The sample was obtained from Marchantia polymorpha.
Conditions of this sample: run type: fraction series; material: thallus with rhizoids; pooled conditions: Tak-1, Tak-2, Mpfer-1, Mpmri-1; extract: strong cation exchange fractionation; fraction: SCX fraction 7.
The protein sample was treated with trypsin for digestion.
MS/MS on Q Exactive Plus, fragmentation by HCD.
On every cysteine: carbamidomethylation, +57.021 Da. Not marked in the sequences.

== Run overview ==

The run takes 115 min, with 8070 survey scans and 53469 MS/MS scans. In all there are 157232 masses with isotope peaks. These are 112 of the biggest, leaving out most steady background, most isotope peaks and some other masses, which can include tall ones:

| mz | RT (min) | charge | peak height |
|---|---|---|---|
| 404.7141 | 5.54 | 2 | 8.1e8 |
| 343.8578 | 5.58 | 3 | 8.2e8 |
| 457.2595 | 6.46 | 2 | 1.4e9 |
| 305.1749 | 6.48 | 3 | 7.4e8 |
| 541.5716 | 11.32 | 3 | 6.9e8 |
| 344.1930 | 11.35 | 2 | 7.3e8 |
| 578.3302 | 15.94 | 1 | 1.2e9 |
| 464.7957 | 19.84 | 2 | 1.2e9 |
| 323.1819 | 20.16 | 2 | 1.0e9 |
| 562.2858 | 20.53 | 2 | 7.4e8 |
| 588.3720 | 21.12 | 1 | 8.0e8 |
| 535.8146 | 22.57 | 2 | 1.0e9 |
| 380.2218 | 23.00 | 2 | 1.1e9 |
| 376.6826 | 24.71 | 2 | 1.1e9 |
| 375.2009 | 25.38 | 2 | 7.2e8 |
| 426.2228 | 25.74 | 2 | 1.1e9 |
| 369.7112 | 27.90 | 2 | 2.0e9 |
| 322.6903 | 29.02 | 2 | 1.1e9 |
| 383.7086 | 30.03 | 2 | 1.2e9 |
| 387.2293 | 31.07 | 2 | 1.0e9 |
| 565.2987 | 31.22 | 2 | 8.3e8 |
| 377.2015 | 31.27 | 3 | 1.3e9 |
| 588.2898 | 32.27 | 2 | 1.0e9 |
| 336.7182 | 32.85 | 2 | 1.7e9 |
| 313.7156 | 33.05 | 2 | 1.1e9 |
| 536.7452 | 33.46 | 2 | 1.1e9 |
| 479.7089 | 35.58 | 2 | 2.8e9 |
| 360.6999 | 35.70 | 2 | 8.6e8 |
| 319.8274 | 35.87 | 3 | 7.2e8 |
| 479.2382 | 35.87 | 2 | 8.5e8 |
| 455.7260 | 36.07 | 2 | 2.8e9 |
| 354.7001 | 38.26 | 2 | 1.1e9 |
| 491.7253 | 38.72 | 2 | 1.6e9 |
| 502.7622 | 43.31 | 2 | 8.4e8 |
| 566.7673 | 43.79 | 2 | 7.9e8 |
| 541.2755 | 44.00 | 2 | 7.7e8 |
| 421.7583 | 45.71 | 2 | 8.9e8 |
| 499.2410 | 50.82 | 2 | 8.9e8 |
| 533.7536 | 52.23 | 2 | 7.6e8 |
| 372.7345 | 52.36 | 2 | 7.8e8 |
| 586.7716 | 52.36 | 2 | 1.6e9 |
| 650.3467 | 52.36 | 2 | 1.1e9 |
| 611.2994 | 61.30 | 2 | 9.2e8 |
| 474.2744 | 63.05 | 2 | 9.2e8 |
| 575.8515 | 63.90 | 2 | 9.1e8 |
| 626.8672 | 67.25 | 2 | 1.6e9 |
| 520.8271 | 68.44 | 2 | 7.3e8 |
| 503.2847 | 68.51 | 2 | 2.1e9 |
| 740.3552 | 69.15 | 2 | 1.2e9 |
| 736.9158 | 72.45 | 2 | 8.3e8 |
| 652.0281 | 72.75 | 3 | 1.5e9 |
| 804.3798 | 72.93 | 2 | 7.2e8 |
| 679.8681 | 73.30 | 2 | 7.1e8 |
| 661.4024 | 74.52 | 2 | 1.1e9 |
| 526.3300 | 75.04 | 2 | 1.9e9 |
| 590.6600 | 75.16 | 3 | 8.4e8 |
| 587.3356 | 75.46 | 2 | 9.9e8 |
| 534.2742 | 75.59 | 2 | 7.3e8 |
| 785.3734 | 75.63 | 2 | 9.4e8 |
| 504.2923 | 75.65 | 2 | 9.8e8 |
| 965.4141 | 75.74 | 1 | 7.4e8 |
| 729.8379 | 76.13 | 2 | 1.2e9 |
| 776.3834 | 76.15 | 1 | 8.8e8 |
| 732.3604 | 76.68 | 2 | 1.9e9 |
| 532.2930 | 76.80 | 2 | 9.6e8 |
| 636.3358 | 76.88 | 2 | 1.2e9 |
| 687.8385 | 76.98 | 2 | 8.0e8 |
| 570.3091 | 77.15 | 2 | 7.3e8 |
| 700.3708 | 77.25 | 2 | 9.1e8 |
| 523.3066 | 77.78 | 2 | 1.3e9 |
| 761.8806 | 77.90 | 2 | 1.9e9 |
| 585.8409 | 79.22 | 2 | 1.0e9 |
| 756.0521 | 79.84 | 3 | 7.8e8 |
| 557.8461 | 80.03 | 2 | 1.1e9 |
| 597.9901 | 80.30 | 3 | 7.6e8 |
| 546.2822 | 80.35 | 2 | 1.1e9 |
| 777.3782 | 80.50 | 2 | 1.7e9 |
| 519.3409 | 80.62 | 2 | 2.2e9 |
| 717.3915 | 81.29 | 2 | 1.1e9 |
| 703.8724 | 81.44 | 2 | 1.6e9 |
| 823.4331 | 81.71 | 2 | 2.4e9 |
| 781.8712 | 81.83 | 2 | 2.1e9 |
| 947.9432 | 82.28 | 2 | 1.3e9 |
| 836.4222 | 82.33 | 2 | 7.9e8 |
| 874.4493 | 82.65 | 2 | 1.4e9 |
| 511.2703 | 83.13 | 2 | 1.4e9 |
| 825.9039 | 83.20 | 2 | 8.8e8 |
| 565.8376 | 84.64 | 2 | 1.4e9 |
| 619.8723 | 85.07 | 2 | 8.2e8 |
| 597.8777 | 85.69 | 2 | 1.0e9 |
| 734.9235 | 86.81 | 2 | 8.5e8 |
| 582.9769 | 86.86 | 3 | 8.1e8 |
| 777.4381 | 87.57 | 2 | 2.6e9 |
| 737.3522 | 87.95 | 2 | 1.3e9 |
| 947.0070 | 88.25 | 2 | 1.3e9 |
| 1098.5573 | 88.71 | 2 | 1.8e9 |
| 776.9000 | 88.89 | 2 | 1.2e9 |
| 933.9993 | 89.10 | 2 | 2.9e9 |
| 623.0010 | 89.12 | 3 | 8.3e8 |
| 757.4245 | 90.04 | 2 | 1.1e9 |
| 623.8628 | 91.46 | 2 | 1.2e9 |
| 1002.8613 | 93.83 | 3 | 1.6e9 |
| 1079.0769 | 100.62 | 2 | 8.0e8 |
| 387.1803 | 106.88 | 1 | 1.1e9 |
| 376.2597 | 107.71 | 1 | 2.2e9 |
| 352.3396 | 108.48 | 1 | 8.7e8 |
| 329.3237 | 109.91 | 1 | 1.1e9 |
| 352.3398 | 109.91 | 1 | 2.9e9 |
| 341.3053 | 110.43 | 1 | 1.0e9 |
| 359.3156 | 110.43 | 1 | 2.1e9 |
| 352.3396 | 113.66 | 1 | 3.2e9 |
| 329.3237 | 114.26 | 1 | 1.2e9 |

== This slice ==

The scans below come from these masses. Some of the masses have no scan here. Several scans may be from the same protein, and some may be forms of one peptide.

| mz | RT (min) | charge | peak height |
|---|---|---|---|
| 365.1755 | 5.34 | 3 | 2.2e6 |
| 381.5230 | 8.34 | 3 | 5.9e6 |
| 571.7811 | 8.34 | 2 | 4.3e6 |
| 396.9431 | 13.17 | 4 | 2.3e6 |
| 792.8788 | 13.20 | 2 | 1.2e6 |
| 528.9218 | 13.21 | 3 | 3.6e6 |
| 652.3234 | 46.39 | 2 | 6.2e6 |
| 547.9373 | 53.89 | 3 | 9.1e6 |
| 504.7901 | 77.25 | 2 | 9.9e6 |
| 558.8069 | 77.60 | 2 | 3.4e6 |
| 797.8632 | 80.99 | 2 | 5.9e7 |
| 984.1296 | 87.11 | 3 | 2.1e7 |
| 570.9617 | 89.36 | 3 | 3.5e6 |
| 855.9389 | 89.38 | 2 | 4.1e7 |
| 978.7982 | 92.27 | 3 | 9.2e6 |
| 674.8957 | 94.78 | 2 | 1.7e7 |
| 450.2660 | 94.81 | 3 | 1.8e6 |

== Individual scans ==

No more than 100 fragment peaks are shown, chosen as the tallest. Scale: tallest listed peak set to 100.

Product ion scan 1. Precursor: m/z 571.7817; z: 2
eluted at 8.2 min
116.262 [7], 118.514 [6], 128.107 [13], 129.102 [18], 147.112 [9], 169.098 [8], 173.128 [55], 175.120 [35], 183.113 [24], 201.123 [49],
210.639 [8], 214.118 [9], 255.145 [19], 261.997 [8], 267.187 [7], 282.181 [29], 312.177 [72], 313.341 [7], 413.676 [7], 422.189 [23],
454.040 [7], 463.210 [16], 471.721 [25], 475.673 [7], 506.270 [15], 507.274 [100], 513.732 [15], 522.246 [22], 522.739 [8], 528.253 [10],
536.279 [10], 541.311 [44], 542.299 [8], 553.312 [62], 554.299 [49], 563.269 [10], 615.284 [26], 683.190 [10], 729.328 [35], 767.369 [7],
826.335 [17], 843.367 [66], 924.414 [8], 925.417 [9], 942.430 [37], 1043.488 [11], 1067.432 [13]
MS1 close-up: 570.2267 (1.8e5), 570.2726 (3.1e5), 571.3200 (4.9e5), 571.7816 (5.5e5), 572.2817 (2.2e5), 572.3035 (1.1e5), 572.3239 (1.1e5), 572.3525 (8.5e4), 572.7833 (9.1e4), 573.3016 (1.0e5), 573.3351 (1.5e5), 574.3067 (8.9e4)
Ion assignments: 175.120 is y1 +R | 312.177 is y2 +H | 528.253 is y4 +TD | 615.284 is y5 +S | 729.328 is y6 +N | 843.367 is y7 +N | 422.189 is y7^2 | 942.430 is y8 +V | 471.721 is y8^2 | 1043.488 is y9 +T | 522.246 is y9^2 | 201.123 is b2 +VT | 826.335 is y7-17 | 413.676 is y7-17^2 | 924.414 is y8-18 | 925.417 is y8-17 | 463.210 is y8-17^2 | 513.732 is y9-17^2 | 183.113 is b2-18 | 282.181 is b3-18 | 173.128 is a2 | 563.269 is precursor-17^2 | 214.118 is int VN
First choice: VTVNNSTDHR
Conf.: confident
Competing matches: nothing close
Source protein: Trafficking protein particle complex subunit 13 (MARPO_0122s0006, A0A2R6W9P0)

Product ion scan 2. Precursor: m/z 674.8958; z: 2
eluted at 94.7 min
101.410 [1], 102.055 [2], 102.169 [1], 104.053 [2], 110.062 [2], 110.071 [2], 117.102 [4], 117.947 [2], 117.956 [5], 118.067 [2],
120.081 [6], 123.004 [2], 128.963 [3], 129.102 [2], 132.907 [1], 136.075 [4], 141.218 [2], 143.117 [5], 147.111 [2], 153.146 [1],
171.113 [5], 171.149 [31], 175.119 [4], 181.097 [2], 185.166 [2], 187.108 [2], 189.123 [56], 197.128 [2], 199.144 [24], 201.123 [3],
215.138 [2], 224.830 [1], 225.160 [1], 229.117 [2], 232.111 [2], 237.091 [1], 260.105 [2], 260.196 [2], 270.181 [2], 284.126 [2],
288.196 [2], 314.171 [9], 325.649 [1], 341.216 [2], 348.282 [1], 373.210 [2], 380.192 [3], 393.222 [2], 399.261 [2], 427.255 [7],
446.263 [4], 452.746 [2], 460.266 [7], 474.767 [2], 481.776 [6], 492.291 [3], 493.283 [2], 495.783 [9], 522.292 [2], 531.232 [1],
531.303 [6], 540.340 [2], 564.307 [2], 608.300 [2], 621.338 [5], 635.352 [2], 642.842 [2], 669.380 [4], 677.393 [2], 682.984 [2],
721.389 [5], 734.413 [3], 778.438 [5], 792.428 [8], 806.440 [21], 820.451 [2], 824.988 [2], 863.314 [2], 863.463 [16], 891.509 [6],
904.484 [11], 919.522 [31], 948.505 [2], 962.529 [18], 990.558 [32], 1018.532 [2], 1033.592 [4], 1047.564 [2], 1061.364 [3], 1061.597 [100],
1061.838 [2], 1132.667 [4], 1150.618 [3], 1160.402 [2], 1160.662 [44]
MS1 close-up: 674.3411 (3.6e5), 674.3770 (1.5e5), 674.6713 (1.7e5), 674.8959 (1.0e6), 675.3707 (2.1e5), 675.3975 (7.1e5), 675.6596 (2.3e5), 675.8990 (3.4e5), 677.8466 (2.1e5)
Ion assignments: 189.123 is y2 +VA | 199.144 is b2 +VV | 314.171 is b3 +D | 427.255 is b4 +L | 540.340 is b5 +I | 669.380 is b6 +E | 806.440 is b7 +H | 919.522 is b8 +I | 460.266 is b8^2 | 990.558 is b9 +A | 495.783 is b9^2 | 1061.597 is b10 +A | 531.303 is b10^2 | 1160.662 is b11 +V | 171.113 is y2-18 | 270.181 is y3-18 | 341.216 is y4-18 | 522.292 is b10-18^2 | 171.149 is a2 | 399.261 is a4 | 1132.667 is a11 | 201.123 is int DL-28 | 229.117 is int DL | 380.192 is int IEH | 393.222 is int HIAA | 102.055 is imm E | 110.071 is imm H
First choice: VVDLIEHIAAVVA
Conf.: confident
Competing matches: nothing close
Source protein: Glyceraldehyde-3-phosphate dehydrogenase (AXG93_4666s1030, A0A176W3A2)

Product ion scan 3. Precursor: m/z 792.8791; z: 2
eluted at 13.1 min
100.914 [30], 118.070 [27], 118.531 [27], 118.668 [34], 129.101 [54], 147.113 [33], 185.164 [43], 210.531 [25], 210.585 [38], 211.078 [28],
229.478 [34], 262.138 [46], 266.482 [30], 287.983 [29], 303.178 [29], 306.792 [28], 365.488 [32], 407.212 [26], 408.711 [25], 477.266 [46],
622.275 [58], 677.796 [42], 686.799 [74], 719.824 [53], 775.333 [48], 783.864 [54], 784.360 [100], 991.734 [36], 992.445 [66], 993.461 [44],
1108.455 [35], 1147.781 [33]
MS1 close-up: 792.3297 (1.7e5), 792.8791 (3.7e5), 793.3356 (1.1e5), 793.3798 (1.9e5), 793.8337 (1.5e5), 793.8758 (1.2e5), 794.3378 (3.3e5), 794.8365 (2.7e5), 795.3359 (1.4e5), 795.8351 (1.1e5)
Ion assignments: 147.113 is y1 +K | 262.138 is y2 +D | 477.266 is y4 +SK | 992.445 is y9 | 622.275 is y11^2 +NH | 686.799 is y12^2 +E | 993.461 is b9 | 719.824 is b13^2 | 129.101 is y1-18 | 677.796 is y12-18^2 | 185.164 is a2 | 783.864 is precursor-18^2 | 784.360 is precursor-17^2
First choice: LVENHGDVEDSKDK
Conf.: confident
Competing matches: nothing close
Source protein: Trafficking protein particle complex subunit 13 (MARPO_0122s0006, A0A2R6W9P0)

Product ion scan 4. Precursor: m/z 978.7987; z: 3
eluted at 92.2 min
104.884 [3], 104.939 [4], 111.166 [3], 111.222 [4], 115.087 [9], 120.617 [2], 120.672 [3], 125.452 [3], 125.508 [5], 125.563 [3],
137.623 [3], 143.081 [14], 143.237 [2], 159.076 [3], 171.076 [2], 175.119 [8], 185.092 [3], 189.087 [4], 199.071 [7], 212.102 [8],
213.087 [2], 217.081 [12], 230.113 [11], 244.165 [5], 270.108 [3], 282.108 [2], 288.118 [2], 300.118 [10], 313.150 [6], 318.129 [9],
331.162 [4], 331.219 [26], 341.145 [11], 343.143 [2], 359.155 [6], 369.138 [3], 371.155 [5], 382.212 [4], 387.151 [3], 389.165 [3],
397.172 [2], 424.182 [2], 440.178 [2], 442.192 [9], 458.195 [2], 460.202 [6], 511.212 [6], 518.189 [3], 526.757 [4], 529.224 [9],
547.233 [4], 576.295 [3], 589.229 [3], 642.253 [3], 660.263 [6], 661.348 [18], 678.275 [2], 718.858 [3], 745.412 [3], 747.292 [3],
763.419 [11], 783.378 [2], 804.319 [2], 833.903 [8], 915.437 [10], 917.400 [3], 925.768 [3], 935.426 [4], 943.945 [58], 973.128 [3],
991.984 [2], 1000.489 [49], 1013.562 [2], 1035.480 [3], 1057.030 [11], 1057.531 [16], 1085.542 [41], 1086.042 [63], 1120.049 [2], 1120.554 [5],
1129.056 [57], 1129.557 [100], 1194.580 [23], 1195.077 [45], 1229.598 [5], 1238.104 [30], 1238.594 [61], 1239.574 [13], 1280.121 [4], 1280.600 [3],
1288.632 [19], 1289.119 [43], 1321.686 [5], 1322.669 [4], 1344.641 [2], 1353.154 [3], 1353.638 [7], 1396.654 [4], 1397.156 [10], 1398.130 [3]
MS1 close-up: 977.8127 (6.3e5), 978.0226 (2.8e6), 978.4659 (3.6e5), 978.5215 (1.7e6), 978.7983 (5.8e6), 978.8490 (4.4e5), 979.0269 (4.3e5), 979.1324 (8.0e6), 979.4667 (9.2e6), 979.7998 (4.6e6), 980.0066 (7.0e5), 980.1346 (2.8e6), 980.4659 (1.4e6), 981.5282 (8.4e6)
Ion assignments: 175.119 is y1 +R | 331.219 is y2 +R | 763.419 is y6 | 382.212 is y6^2 | 526.757 is y9^2 +SSD | 576.295 is y10^2 +V | 1321.686 is y12 +AV | 661.348 is y12^2 | 718.858 is y13^2 +D | 783.378 is y14^2 +E | 833.903 is y15^2 +T | 915.437 is y16^2 +Y | 943.945 is y17^2 +G | 1000.489 is y18^2 +L | 1057.030 is y19^2 +I | 1085.542 is y20^2 +G | 1129.056 is y21^2 +S | 1194.580 is y22^2 +M | 1238.104 is y23^2 +S | 1396.654 is y26^2 +SET | 143.081 is b2 +AA | 230.113 is b3 +S | 359.155 is b4 +E | 460.202 is b5 +T | 547.233 is b6 +S | 678.275 is b7 +M | 745.412 is y6-18 | 1035.480 is y9-17 | 991.984 is y18-17^2 | 1120.049 is y21-18^2 | 1120.554 is y21-17^2 | 212.102 is b3-18 | 341.145 is b4-18 | 442.192 is b5-18 | 529.224 is b6-18 | 660.263 is b7-18 | 747.292 is b8-18 | 804.319 is b9-18 | 917.400 is b10-18 | 115.087 is a2 | 331.162 is a4 | 973.128 is precursor-17^3 | 159.076 is int AS | 171.076 is int TS-18 | 189.087 is int TS | 199.071 is int SE-18 | 217.081 is int SE | 270.108 is int ASE-18 | 288.118 is int ASE | 300.118 is int SET-18 | 318.129 is int SET | 389.165 is int ASET | 1057.531 is y19^2+i | 1086.042 is y20^2+i | 1129.557 is y21^2+i | 1195.077 is y22^2+i | 1397.156 is y26^2+i
First choice: AASETSMSGILGYTEDAVVSSDFIGDRR
Conf.: confident
Competing matches: nothing close
Source protein: Glyceraldehyde-3-phosphate dehydrogenase (AXG93_4666s1030, A0A176W3A2)

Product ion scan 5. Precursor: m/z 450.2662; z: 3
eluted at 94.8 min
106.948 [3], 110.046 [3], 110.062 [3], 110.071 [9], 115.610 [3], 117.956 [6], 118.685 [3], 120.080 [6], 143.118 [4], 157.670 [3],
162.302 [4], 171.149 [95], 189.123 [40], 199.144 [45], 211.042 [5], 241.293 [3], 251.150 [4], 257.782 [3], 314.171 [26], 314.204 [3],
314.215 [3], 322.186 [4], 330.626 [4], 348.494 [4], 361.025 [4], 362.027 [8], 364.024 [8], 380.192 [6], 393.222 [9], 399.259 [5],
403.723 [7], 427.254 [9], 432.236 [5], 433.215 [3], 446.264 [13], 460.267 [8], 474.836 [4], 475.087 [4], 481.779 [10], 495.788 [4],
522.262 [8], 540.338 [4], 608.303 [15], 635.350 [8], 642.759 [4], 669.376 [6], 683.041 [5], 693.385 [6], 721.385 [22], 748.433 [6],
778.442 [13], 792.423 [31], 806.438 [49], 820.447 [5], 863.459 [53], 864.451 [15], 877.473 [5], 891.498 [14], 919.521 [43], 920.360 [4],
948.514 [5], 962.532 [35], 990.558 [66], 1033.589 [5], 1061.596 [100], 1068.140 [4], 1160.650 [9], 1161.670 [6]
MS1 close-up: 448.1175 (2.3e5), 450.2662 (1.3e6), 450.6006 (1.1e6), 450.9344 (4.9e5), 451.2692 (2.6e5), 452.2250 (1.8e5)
Same neutral mass as scan 2, in a different charge state and at about the same time. Shared peaks include that scan's b6, b7, b8, b8^2, b9, b9^2, b10 and y2.
Ion assignments: 189.123 is y2 +VA | 199.144 is b2 +VV | 314.171 is b3 +D | 427.254 is b4 +L | 540.338 is b5 +I | 669.376 is b6 +E | 806.438 is b7 +H | 403.723 is b7^2 | 919.521 is b8 +I | 460.267 is b8^2 | 990.558 is b9 +A | 495.788 is b9^2 | 1061.596 is b10 +A | 171.149 is a2 | 399.259 is a4 | 778.442 is a7 | 251.150 is int HI | 322.186 is int HIA | 380.192 is int IEH | 393.222 is int HIAA | 110.071 is imm H
First choice: VVDLIEHIAAVVA
Conf.: confident
Competing matches: nothing close
Source protein: Glyceraldehyde-3-phosphate dehydrogenase (AXG93_4666s1030, A0A176W3A2)

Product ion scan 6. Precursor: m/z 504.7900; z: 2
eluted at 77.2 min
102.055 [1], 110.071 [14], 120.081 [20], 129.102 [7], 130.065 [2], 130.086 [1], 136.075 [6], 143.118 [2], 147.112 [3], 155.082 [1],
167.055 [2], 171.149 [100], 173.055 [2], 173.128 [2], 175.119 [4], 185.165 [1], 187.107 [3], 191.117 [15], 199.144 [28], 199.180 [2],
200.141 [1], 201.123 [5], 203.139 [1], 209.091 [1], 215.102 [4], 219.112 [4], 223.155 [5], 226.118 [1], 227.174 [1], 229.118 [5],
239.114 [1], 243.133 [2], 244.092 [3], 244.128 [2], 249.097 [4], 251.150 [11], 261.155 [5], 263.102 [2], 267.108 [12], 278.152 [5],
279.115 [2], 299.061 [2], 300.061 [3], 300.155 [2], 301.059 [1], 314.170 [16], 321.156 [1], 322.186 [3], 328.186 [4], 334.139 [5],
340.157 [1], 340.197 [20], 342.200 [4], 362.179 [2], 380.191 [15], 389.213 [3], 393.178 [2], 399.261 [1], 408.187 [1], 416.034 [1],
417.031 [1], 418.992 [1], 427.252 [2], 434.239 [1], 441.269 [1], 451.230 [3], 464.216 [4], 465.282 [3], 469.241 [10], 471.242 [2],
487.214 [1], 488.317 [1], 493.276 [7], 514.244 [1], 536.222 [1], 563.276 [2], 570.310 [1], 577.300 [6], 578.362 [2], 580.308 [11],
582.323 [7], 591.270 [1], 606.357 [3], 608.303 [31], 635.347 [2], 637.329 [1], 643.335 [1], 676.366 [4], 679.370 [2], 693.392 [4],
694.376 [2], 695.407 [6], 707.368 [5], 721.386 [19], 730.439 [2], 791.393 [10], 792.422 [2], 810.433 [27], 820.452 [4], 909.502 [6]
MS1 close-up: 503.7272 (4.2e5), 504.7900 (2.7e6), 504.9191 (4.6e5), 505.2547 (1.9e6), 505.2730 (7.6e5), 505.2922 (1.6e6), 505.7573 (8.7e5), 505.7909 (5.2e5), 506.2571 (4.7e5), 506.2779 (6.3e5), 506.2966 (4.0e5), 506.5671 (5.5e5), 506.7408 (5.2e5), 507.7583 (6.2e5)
Compared with scan 5, the neutral mass is about 340.21 Da lighter. Shared peaks include that scan's b2, b3 and b4.
Ion assignments: 203.139 is y2 +IA | 340.197 is y3 +H | 469.241 is y4 +E | 582.323 is y5 +I | 695.407 is y6 +L | 810.433 is y7 +D | 909.502 is y8 +V | 199.144 is b2 +VV | 314.170 is b3 +D | 427.252 is b4 +L | 322.186 is y3-18 | 451.230 is y4-18 | 226.118 is y4-18^2 | 792.422 is y7-18 | 171.149 is a2 | 399.261 is a4 | 187.107 is int VD-28 | 199.180 is int LI-28 | 201.123 is int DL-28 | 215.102 is int VD | 223.155 is int HI-28 | 227.174 is int LI | 229.118 is int DL | 239.114 is int EH-28 | 243.133 is int IE | 249.097 is int EH-18 | 251.150 is int HI | 267.108 is int EH | 328.186 is int VDL | 342.200 is int DLI | 362.179 is int IEH-18 | 380.191 is int IEH | 441.269 is int VDLI | 471.242 is int DLIE | 493.276 is int LIEH | 102.055 is imm E | 110.071 is imm H
First choice: VVDLIEHIA
Conf.: confident
Competing matches: nothing close
Source protein: Glyceraldehyde-3-phosphate dehydrogenase (AXG93_4666s1030, A0A176W3A2)

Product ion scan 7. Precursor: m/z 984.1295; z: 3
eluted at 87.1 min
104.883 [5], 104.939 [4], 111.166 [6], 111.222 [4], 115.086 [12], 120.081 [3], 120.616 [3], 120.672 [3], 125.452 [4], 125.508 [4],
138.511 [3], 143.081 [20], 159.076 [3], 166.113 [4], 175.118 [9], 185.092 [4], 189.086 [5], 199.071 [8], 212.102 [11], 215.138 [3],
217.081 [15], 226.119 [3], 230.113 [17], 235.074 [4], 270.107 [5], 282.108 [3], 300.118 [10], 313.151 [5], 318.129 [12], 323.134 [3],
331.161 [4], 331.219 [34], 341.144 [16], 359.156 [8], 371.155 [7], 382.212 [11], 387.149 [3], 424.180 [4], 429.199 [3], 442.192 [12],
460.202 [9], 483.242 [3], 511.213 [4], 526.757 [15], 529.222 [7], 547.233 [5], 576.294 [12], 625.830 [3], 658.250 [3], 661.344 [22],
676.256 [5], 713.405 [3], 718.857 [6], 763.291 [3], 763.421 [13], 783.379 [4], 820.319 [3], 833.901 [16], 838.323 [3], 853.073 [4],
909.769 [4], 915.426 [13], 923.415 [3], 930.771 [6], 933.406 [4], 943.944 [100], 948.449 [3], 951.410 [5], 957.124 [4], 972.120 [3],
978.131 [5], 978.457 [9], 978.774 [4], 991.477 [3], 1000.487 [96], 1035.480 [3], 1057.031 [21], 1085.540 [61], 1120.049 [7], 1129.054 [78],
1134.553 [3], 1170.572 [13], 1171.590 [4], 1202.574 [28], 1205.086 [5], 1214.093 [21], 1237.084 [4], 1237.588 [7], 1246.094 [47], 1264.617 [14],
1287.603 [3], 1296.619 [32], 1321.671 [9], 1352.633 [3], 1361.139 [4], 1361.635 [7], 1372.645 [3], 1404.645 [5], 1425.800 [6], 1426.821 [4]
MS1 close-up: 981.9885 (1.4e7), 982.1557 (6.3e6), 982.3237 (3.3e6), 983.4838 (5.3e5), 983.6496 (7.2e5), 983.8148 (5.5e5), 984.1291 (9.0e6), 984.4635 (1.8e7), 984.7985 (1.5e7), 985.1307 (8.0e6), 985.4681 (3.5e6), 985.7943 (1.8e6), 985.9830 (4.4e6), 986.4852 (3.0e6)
Against scan 4, this peptide measures about 15.99 Da heavier. The peaks in common include that scan's y14^2, y15^2, y16^2, y17^2, y18^2, y19^2, y20^2 and y21^2. Moved by the same mass, divided by the ion's charge: scan 4's y22^2 to 1202.574, y23^2 to 1246.094, y26^2 to 1404.645.
Ion assignments: 175.118 is y1 +R | 331.219 is y2 +R | 166.113 is y2^2 | 763.421 is y6 | 382.212 is y6^2 | 483.242 is y8^2 +SD | 526.757 is y9^2 +S | 576.294 is y10^2 +V | 625.830 is y11^2 +V | 1321.671 is y12 +A | 661.344 is y12^2 | 718.857 is y13^2 +D | 783.379 is y14^2 +E | 833.901 is y15^2 +T | 915.426 is y16^2 +Y | 943.944 is y17^2 +G | 1000.487 is y18^2 +L | 1057.031 is y19^2 +I | 1085.540 is y20^2 +G | 1129.054 is y21^2 +S | 1202.574 is y22^2 +M(ox) | 1246.094 is y23^2 +S | 1296.619 is y24^2 +T | 1361.139 is y25^2 +E | 1404.645 is y26^2 +S | 143.081 is b2 +AA | 230.113 is b3 +S | 359.156 is b4 +E | 460.202 is b5 +T | 547.233 is b6 +S | 838.323 is b9 +M(ox)SG | 951.410 is b10 +I | 948.449 is y8-17 | 1035.480 is y9-17 | 1134.553 is y10-17 | 991.477 is y18-18^2 | 1120.049 is y21-18^2 | 1170.572 is y22-64^2 | 1214.093 is y23-64^2 | 1237.084 is y23-18^2 | 1264.617 is y24-64^2 | 1287.603 is y24-18^2 | 1372.645 is y26-64^2 | 212.102 is b3-18 | 341.144 is b4-18 | 442.192 is b5-18 | 529.222 is b6-18 | 676.256 is b7-18 | 763.291 is b8-18 | 820.319 is b9-18 | 115.086 is a2 | 331.161 is a4 | 923.415 is a10 | 978.131 is precursor-18^3 | 978.457 is precursor-17^3 | 159.076 is int AS | 189.086 is int TS | 199.071 is int SE-18 | 217.081 is int SE | 235.074 is int SM(ox) | 300.118 is int SET-18 | 318.129 is int SET | 120.081 is imm F | 1237.588 is y23-18^2+i | 1361.635 is y25^2+i
First choice: AASETSM(ox)SGILGYTEDAVVSSDFIGDRR
Conf.: confident
Competing matches: nothing close
Source protein: Glyceraldehyde-3-phosphate dehydrogenase (AXG93_4666s1030, A0A176W3A2)

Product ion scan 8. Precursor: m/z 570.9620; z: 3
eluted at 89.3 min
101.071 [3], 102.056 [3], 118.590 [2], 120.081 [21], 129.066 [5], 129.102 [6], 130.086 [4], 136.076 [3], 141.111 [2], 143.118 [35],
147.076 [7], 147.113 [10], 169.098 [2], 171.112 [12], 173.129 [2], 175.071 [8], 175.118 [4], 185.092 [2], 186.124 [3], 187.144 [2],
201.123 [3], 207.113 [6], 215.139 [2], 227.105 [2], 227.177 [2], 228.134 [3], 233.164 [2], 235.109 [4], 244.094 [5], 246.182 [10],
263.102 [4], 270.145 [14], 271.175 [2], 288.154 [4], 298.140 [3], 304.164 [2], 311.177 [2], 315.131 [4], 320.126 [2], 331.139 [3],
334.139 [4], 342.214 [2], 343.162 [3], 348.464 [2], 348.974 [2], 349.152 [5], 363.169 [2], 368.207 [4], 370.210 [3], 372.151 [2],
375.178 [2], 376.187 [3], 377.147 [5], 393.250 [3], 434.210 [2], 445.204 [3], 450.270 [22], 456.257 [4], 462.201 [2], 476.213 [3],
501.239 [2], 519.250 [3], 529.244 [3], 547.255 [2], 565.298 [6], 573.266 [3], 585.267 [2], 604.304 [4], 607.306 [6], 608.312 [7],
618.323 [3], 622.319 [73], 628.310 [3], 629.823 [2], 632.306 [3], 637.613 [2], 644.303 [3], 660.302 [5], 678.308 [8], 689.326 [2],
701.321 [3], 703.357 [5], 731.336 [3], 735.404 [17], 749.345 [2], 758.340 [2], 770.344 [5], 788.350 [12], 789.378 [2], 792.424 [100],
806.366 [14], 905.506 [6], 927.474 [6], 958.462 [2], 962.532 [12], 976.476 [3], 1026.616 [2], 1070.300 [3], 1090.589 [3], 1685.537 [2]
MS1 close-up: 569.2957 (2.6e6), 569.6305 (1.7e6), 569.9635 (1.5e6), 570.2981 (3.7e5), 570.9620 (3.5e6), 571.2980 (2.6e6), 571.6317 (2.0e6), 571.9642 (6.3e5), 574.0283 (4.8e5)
Ion assignments: 147.113 is y1 +K | 246.182 is y2 +V | 393.250 is y3 +F | 450.270 is y4 +G | 565.298 is y5 +D | 622.319 is y6 +G | 735.404 is y7 +L | 368.207 is y7^2 | 792.424 is y8 +G | 905.506 is y9 +I | 962.532 is y10 +G | 1090.589 is y12 +GA | 175.071 is b2 +SS | 288.154 is b3 +I | 678.308 is b7 | 749.345 is b8 +A | 806.366 is b9 +G | 976.476 is b11 +IG | 129.102 is y1-18 | 130.086 is y1-17 | 604.304 is y6-18 | 629.823 is y14-18^2 | 703.357 is y15-18^2 | 270.145 is b3-18 | 660.302 is b7-18 | 731.336 is b8-18 | 788.350 is b9-18 | 958.462 is b11-18 | 147.076 is a2 | 101.071 is int AG-28 | 129.066 is int AG | 143.118 is int GI-28 | 171.112 is int GI | 173.129 is int SI-28 | 201.123 is int SI | 228.134 is int GIG | 235.109 is int FD-28 | 244.094 is int DAG | 263.102 is int FD | 304.164 is int GFV | 315.131 is int DAGA | 320.126 is int DGF | 334.139 is int FDA | 343.162 is int GLGD | 376.187 is int IFD | 377.147 is int GDGF | 120.081 is imm F
First choice: SSIFDAGAGIGLGDGFVK
Conf.: confident
Competing matches: nothing close
Source protein: Glyceraldehyde-3-phosphate dehydrogenase (AXG93_4666s1030, A0A176W3A2)

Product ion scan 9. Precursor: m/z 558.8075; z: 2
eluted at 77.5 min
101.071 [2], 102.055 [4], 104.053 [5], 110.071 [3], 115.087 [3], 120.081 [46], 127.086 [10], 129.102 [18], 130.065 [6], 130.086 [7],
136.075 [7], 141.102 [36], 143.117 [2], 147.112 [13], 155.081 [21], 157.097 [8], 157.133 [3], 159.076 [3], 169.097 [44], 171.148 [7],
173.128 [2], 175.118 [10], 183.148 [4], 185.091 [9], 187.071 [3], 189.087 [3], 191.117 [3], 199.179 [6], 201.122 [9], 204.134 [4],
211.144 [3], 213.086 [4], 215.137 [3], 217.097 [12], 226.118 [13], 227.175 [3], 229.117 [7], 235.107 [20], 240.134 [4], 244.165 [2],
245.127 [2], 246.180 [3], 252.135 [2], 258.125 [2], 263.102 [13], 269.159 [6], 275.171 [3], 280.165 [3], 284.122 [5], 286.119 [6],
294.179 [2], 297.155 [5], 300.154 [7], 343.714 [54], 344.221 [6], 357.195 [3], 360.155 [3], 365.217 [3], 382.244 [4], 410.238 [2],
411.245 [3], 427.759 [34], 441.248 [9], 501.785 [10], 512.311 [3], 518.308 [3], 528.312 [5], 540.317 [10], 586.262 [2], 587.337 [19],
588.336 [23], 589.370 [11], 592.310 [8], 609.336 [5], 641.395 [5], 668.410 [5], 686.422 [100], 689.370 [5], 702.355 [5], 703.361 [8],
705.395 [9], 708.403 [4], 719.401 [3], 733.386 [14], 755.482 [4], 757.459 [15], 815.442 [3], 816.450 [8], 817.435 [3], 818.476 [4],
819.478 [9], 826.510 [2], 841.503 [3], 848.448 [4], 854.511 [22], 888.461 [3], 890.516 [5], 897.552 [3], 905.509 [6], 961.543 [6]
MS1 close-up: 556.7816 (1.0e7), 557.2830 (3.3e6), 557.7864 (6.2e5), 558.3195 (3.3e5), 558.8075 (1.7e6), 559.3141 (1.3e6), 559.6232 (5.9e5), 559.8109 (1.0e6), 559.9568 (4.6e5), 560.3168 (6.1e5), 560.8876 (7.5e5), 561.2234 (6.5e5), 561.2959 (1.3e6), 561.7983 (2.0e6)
Ion assignments: 147.112 is y1 +K | 246.180 is y2 +V | 589.370 is y5 +PFV | 686.422 is y6 +P | 343.714 is y6^2 | 757.459 is y7 +A | 854.511 is y8 +P | 427.759 is y8^2 | 263.102 is b2 +FD | 360.155 is b3 +P | 129.102 is y1-18 | 130.086 is y1-17 | 235.107 is a2 | 284.122 is int DPA | 441.248 is int PPFV | 540.317 is int PPFVV | 609.336 is int PAPPFV | 120.081 is imm F
First choice: FDPAPPFVVK
Conf.: confident
Competing matches: nothing close
Source protein: Trafficking protein particle complex subunit 13 (MARPO_0122s0006, A0A2R6W9P0)

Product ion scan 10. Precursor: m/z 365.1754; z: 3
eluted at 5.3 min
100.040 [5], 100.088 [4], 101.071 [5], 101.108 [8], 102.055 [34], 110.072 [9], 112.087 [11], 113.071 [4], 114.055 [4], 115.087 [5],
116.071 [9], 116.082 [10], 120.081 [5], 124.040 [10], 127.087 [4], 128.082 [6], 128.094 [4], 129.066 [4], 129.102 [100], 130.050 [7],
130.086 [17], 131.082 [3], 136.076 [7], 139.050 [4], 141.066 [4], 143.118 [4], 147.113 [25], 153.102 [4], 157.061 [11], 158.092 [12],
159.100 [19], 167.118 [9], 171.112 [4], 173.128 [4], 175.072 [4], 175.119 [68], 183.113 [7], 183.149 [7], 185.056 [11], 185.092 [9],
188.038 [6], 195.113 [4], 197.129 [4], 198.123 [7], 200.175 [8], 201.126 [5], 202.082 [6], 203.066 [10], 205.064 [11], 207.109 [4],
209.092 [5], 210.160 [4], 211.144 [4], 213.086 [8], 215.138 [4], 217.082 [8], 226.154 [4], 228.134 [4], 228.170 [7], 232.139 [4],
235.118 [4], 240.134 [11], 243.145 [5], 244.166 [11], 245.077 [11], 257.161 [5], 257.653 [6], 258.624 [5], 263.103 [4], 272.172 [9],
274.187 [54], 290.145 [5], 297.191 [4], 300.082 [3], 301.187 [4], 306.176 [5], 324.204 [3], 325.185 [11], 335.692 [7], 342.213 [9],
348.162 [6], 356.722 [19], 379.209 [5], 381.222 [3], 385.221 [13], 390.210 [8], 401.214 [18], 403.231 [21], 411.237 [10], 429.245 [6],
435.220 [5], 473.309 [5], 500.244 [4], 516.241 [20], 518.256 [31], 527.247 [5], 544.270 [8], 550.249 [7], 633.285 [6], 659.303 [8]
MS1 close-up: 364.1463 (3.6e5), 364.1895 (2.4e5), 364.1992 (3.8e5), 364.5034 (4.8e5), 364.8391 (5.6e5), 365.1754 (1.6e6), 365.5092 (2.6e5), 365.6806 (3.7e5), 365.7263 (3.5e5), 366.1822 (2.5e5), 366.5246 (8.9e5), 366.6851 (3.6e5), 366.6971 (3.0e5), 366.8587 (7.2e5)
Ion assignments: none
First choice: unknown

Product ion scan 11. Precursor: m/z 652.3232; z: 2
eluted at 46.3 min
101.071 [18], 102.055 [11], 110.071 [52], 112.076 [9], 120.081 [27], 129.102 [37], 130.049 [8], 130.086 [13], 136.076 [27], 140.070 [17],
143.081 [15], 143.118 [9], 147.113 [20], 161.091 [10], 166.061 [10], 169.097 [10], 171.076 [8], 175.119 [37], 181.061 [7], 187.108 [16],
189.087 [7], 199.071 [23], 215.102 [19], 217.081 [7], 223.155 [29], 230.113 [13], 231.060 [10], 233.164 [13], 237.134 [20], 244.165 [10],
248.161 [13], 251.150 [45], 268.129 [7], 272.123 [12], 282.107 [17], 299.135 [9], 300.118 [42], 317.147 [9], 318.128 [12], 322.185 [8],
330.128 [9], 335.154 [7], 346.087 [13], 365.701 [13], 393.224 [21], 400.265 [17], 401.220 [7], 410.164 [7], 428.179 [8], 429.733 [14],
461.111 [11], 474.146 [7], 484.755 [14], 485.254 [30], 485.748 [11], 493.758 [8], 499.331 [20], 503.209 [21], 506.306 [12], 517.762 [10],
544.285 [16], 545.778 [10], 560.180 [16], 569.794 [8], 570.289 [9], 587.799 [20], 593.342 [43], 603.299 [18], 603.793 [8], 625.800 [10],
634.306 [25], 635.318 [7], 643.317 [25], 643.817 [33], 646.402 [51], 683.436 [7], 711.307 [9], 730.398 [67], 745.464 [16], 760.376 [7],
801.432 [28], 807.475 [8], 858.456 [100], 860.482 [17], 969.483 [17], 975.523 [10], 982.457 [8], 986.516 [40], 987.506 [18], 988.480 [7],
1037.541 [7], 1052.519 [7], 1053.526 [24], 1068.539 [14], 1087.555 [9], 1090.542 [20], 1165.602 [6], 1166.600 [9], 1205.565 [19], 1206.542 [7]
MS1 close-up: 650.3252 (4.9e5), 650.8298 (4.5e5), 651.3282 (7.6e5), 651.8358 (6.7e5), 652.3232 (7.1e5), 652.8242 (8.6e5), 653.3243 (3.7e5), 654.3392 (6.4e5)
Ion assignments: 175.119 is y1 +R | 322.185 is y2 +F | 393.224 is y3 +A | 506.306 is y4 +L | 593.342 is y5 +S | 730.398 is y6 +H | 365.701 is y6^2 | 801.432 is y7 +A | 401.220 is y7^2 | 858.456 is y8 +G | 429.733 is y8^2 | 986.516 is y9 +Q | 493.758 is y9^2 | 1087.555 is y10 +T | 544.285 is y10^2 | 587.799 is y11^2 +S | 130.049 is b1 +(ac)-S | 217.081 is b2 +S | 318.128 is b3 +T | 503.209 is b5 +QG | 711.307 is b7 +AH | 982.457 is b10 +SLA | 969.483 is y9-17 | 484.755 is y9-18^2 | 485.254 is y9-17^2 | 199.071 is b2-18 | 300.118 is b3-18 | 428.179 is b4-18 | 102.055 is a1 | 189.087 is a2 | 643.317 is precursor-18^2 | 643.817 is precursor-17^2 | 230.113 is int TQ | 299.135 is int STQ-18 | 317.147 is int STQ | 101.071 is imm Q | 110.071 is imm H | 120.081 is imm F
First choice: (ac)-SSTQGAHSLAFR
Conf.: confident
Competing matches: nothing close
Source protein: Trafficking protein particle complex subunit 13 (MARPO_0122s0006, A0A2R6W9P0)

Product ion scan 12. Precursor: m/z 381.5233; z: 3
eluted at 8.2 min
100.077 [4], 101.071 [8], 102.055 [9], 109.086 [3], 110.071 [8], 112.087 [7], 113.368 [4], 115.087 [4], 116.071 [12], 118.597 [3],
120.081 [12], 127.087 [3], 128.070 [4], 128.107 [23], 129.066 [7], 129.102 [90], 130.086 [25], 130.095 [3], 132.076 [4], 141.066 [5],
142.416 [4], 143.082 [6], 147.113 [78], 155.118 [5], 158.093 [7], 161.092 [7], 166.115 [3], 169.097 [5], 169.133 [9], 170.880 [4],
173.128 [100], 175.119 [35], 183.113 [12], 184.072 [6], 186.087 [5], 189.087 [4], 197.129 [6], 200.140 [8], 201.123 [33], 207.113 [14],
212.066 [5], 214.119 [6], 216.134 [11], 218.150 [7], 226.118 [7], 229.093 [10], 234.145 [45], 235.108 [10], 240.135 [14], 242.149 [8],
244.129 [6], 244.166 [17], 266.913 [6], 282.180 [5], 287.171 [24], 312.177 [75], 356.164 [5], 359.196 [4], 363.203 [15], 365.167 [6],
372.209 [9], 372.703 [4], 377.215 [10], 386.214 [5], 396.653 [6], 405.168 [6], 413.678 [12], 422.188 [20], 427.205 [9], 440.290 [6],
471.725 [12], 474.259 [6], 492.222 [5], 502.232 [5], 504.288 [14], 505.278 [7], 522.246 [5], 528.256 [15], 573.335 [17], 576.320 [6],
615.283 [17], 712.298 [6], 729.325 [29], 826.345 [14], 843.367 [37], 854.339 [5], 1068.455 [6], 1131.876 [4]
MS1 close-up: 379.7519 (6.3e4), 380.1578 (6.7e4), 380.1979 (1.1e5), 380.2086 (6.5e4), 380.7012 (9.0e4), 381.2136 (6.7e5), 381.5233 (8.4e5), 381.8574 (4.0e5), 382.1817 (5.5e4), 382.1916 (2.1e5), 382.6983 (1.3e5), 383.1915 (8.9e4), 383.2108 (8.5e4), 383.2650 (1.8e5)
The same neutral mass as scan 1, in a different charge state and at about the same time. The peaks in common include scan 1's y2, y4, y5, y6, y7, y7^2, y8^2 and y9^2.
Ion assignments: 175.119 is y1 +R | 312.177 is y2 +H | 427.205 is y3 +D | 528.256 is y4 +T | 615.283 is y5 +S | 729.325 is y6 +N | 365.167 is y6^2 | 843.367 is y7 +N | 422.188 is y7^2 | 471.725 is y8^2 +V | 522.246 is y9^2 +T | 201.123 is b2 +VT | 158.093 is y1-17 | 712.298 is y6-17 | 356.164 is y6-18^2 | 826.345 is y7-17 | 413.678 is y7-17^2 | 183.113 is b2-18 | 282.180 is b3-18 | 173.128 is a2 | 110.071 is imm H | 112.087 is imm R-17
First choice: VTVNNSTDHR
Conf.: confident
Competing matches: nothing close
Source protein: Trafficking protein particle complex subunit 13 (MARPO_0122s0006, A0A2R6W9P0)

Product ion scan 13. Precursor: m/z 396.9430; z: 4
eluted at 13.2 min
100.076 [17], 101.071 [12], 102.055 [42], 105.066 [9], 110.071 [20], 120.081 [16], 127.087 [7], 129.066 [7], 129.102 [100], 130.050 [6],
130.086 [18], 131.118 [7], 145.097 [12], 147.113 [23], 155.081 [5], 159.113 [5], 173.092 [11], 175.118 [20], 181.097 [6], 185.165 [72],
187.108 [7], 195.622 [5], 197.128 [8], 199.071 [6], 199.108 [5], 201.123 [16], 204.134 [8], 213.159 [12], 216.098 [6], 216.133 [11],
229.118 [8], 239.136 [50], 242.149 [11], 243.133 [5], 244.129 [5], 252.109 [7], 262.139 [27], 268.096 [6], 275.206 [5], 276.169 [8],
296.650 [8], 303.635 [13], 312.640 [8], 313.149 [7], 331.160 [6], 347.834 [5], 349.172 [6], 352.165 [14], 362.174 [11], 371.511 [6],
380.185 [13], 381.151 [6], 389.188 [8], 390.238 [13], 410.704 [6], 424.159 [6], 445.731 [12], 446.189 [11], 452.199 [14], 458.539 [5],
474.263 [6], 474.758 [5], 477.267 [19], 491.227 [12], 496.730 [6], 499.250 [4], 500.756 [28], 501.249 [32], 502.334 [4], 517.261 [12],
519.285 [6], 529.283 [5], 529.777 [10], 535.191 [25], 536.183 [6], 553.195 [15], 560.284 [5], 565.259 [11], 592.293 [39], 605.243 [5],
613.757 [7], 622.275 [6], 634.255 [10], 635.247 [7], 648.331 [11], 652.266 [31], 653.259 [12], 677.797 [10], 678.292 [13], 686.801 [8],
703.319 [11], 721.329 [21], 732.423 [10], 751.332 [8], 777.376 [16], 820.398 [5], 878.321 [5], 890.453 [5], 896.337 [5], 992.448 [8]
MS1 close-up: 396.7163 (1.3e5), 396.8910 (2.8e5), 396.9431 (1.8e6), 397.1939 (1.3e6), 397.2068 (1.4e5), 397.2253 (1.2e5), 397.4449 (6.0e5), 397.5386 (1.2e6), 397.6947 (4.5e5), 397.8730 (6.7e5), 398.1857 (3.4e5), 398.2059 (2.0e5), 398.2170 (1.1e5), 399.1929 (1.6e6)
The same neutral mass as scan 3, at another charge and at about the same time. Shared peaks include that scan's y1, y2, y4, y9, y11^2 and y12^2.
Ion assignments: 147.113 is y1 +K | 262.139 is y2 +D | 390.238 is y3 +K | 195.622 is y3^2 | 477.267 is y4 +S | 239.136 is y4^2 | 592.293 is y5 +D | 296.650 is y5^2 | 721.329 is y6 +E | 820.398 is y7 +V | 410.704 is y7^2 | 992.448 is y9 +GD | 496.730 is y9^2 | 565.259 is y10^2 +H | 622.275 is y11^2 +N | 686.801 is y12^2 +E | 491.227 is y13^3 +V | 213.159 is b2 +LV | 129.102 is y1-18 | 130.086 is y1-17 | 244.129 is y2-18 | 187.108 is y3-17^2 | 703.319 is y6-18 | 352.165 is y6-18^2 | 677.797 is y12-18^2 | 678.292 is y12-17^2 | 185.165 is a2 | 313.149 is int DSK-18 | 331.160 is int DSK | 381.151 is int ENH | 424.159 is int NHGD | 446.189 is int DSKD | 102.055 is imm E | 110.071 is imm H
First choice: LVENHGDVEDSKDK
Conf.: confident
Competing matches: nothing close
Source protein: Trafficking protein particle complex subunit 13 (MARPO_0122s0006, A0A2R6W9P0)
Looks chimeric with: ATQLEEESKR, charge 3, m/z 397.54; its peaks: 173.092 is b2 | 175.118 is y1 | 519.285 is y4 | 648.331 is y5 | 777.376 is y6 | 890.453 is y7

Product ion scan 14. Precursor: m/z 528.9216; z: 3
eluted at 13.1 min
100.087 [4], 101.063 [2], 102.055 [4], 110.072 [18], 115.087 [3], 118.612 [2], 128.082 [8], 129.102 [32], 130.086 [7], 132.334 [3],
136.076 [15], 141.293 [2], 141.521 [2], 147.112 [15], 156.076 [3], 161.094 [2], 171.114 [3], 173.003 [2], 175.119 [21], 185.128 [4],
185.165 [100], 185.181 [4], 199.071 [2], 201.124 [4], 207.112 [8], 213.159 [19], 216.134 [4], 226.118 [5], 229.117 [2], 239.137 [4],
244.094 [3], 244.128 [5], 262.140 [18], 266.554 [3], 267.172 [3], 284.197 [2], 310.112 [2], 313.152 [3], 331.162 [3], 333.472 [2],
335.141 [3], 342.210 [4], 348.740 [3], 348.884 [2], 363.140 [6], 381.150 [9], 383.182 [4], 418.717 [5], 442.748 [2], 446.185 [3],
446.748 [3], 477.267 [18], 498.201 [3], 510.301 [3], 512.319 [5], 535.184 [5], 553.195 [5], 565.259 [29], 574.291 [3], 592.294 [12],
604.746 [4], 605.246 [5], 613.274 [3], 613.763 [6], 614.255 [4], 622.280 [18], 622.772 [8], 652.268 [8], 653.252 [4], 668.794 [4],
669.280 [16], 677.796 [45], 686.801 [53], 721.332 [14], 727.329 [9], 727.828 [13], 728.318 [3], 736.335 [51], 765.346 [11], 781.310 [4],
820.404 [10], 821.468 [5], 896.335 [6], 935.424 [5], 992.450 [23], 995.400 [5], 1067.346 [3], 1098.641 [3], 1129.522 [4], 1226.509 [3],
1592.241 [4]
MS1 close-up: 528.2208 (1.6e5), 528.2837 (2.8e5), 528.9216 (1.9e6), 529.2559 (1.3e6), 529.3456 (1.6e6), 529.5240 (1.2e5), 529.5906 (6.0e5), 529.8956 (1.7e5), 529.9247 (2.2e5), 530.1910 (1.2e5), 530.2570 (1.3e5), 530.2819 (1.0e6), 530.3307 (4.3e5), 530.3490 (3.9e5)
Same neutral mass as scan 13, in a different charge state and at about the same time. The peaks in common include scan 13's y4^2, y5, y6, y7, y9, y10^2, y11^2 and y12^2.
Ion assignments: 147.112 is y1 +K | 262.140 is y2 +D | 477.267 is y4 +SK | 239.137 is y4^2 | 592.294 is y5 +D | 721.332 is y6 +E | 820.404 is y7 +V | 935.424 is y8 +D | 992.450 is y9 +G | 1129.522 is y10 +H | 565.259 is y10^2 | 622.280 is y11^2 +N | 686.801 is y12^2 +E | 736.335 is y13^2 +V | 213.159 is b2 +LV | 765.346 is b7 | 383.182 is b7^2 | 129.102 is y1-18 | 130.086 is y1-17 | 244.128 is y2-18 | 574.291 is y5-18 | 613.274 is y11-18^2 | 613.763 is y11-17^2 | 677.796 is y12-18^2 | 727.329 is y13-18^2 | 727.828 is y13-17^2 | 185.165 is a2 | 201.124 is int VE-28 | 216.134 is int SK | 229.117 is int VE | 244.094 is int EN | 310.112 is int HGD | 313.152 is int DSK-18 | 331.162 is int DSK | 363.140 is int ENH-18 | 381.150 is int ENH | 446.185 is int DSKD | 102.055 is imm E | 110.072 is imm H
First choice: LVENHGDVEDSKDK
Conf.: confident
Competing matches: nothing close
Source protein: Trafficking protein particle complex subunit 13 (MARPO_0122s0006, A0A2R6W9P0)

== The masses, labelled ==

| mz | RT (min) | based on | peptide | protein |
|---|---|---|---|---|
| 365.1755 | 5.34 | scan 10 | no label | - |
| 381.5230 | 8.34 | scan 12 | VTVNNSTDHR | Trafficking protein particle complex subunit 13 (A0A2R6W9P0) |
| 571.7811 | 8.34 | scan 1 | VTVNNSTDHR | Trafficking protein particle complex subunit 13 (A0A2R6W9P0) |
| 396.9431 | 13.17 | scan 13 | LVENHGDVEDSKDK | Trafficking protein particle complex subunit 13 (A0A2R6W9P0) |
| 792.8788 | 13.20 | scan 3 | LVENHGDVEDSKDK | Trafficking protein particle complex subunit 13 (A0A2R6W9P0) |
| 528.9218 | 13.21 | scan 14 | LVENHGDVEDSKDK | Trafficking protein particle complex subunit 13 (A0A2R6W9P0) |
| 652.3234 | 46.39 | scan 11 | (ac)-SSTQGAHSLAFR | Trafficking protein particle complex subunit 13 (A0A2R6W9P0) |
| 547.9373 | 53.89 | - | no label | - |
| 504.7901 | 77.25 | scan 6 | VVDLIEHIA | Glyceraldehyde-3-phosphate dehydrogenase (A0A176W3A2) |
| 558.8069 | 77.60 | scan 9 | FDPAPPFVVK | Trafficking protein particle complex subunit 13 (A0A2R6W9P0) |
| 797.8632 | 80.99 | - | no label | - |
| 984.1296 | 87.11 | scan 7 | AASETSM(ox)SGILGYTEDAVVSSDFIGDRR | Glyceraldehyde-3-phosphate dehydrogenase (A0A176W3A2) |
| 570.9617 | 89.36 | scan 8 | SSIFDAGAGIGLGDGFVK | Glyceraldehyde-3-phosphate dehydrogenase (A0A176W3A2) |
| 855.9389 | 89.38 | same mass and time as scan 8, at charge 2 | SSIFDAGAGIGLGDGFVK | Glyceraldehyde-3-phosphate dehydrogenase (A0A176W3A2) |
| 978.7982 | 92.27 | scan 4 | AASETSMSGILGYTEDAVVSSDFIGDRR | Glyceraldehyde-3-phosphate dehydrogenase (A0A176W3A2) |
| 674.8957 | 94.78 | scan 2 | VVDLIEHIAAVVA | Glyceraldehyde-3-phosphate dehydrogenase (A0A176W3A2) |
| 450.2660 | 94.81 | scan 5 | VVDLIEHIAAVVA | Glyceraldehyde-3-phosphate dehydrogenase (A0A176W3A2) |

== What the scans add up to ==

- Scans 1, 3, 9, 11, 12, 13 and 14: 4 peptides of Trafficking protein particle complex subunit 13 (MARPO_0122s0006, A0A2R6W9P0). These scans cover residues 2-13, 45-58, 222-231 and 341-350 of its 432 residues.
- Scans 2, 4, 5, 6, 7 and 8: 4 peptides of Glyceraldehyde-3-phosphate dehydrogenase (AXG93_4666s1030, A0A176W3A2). These scans cover residues 356-401 and 416-428 of its 433 residues.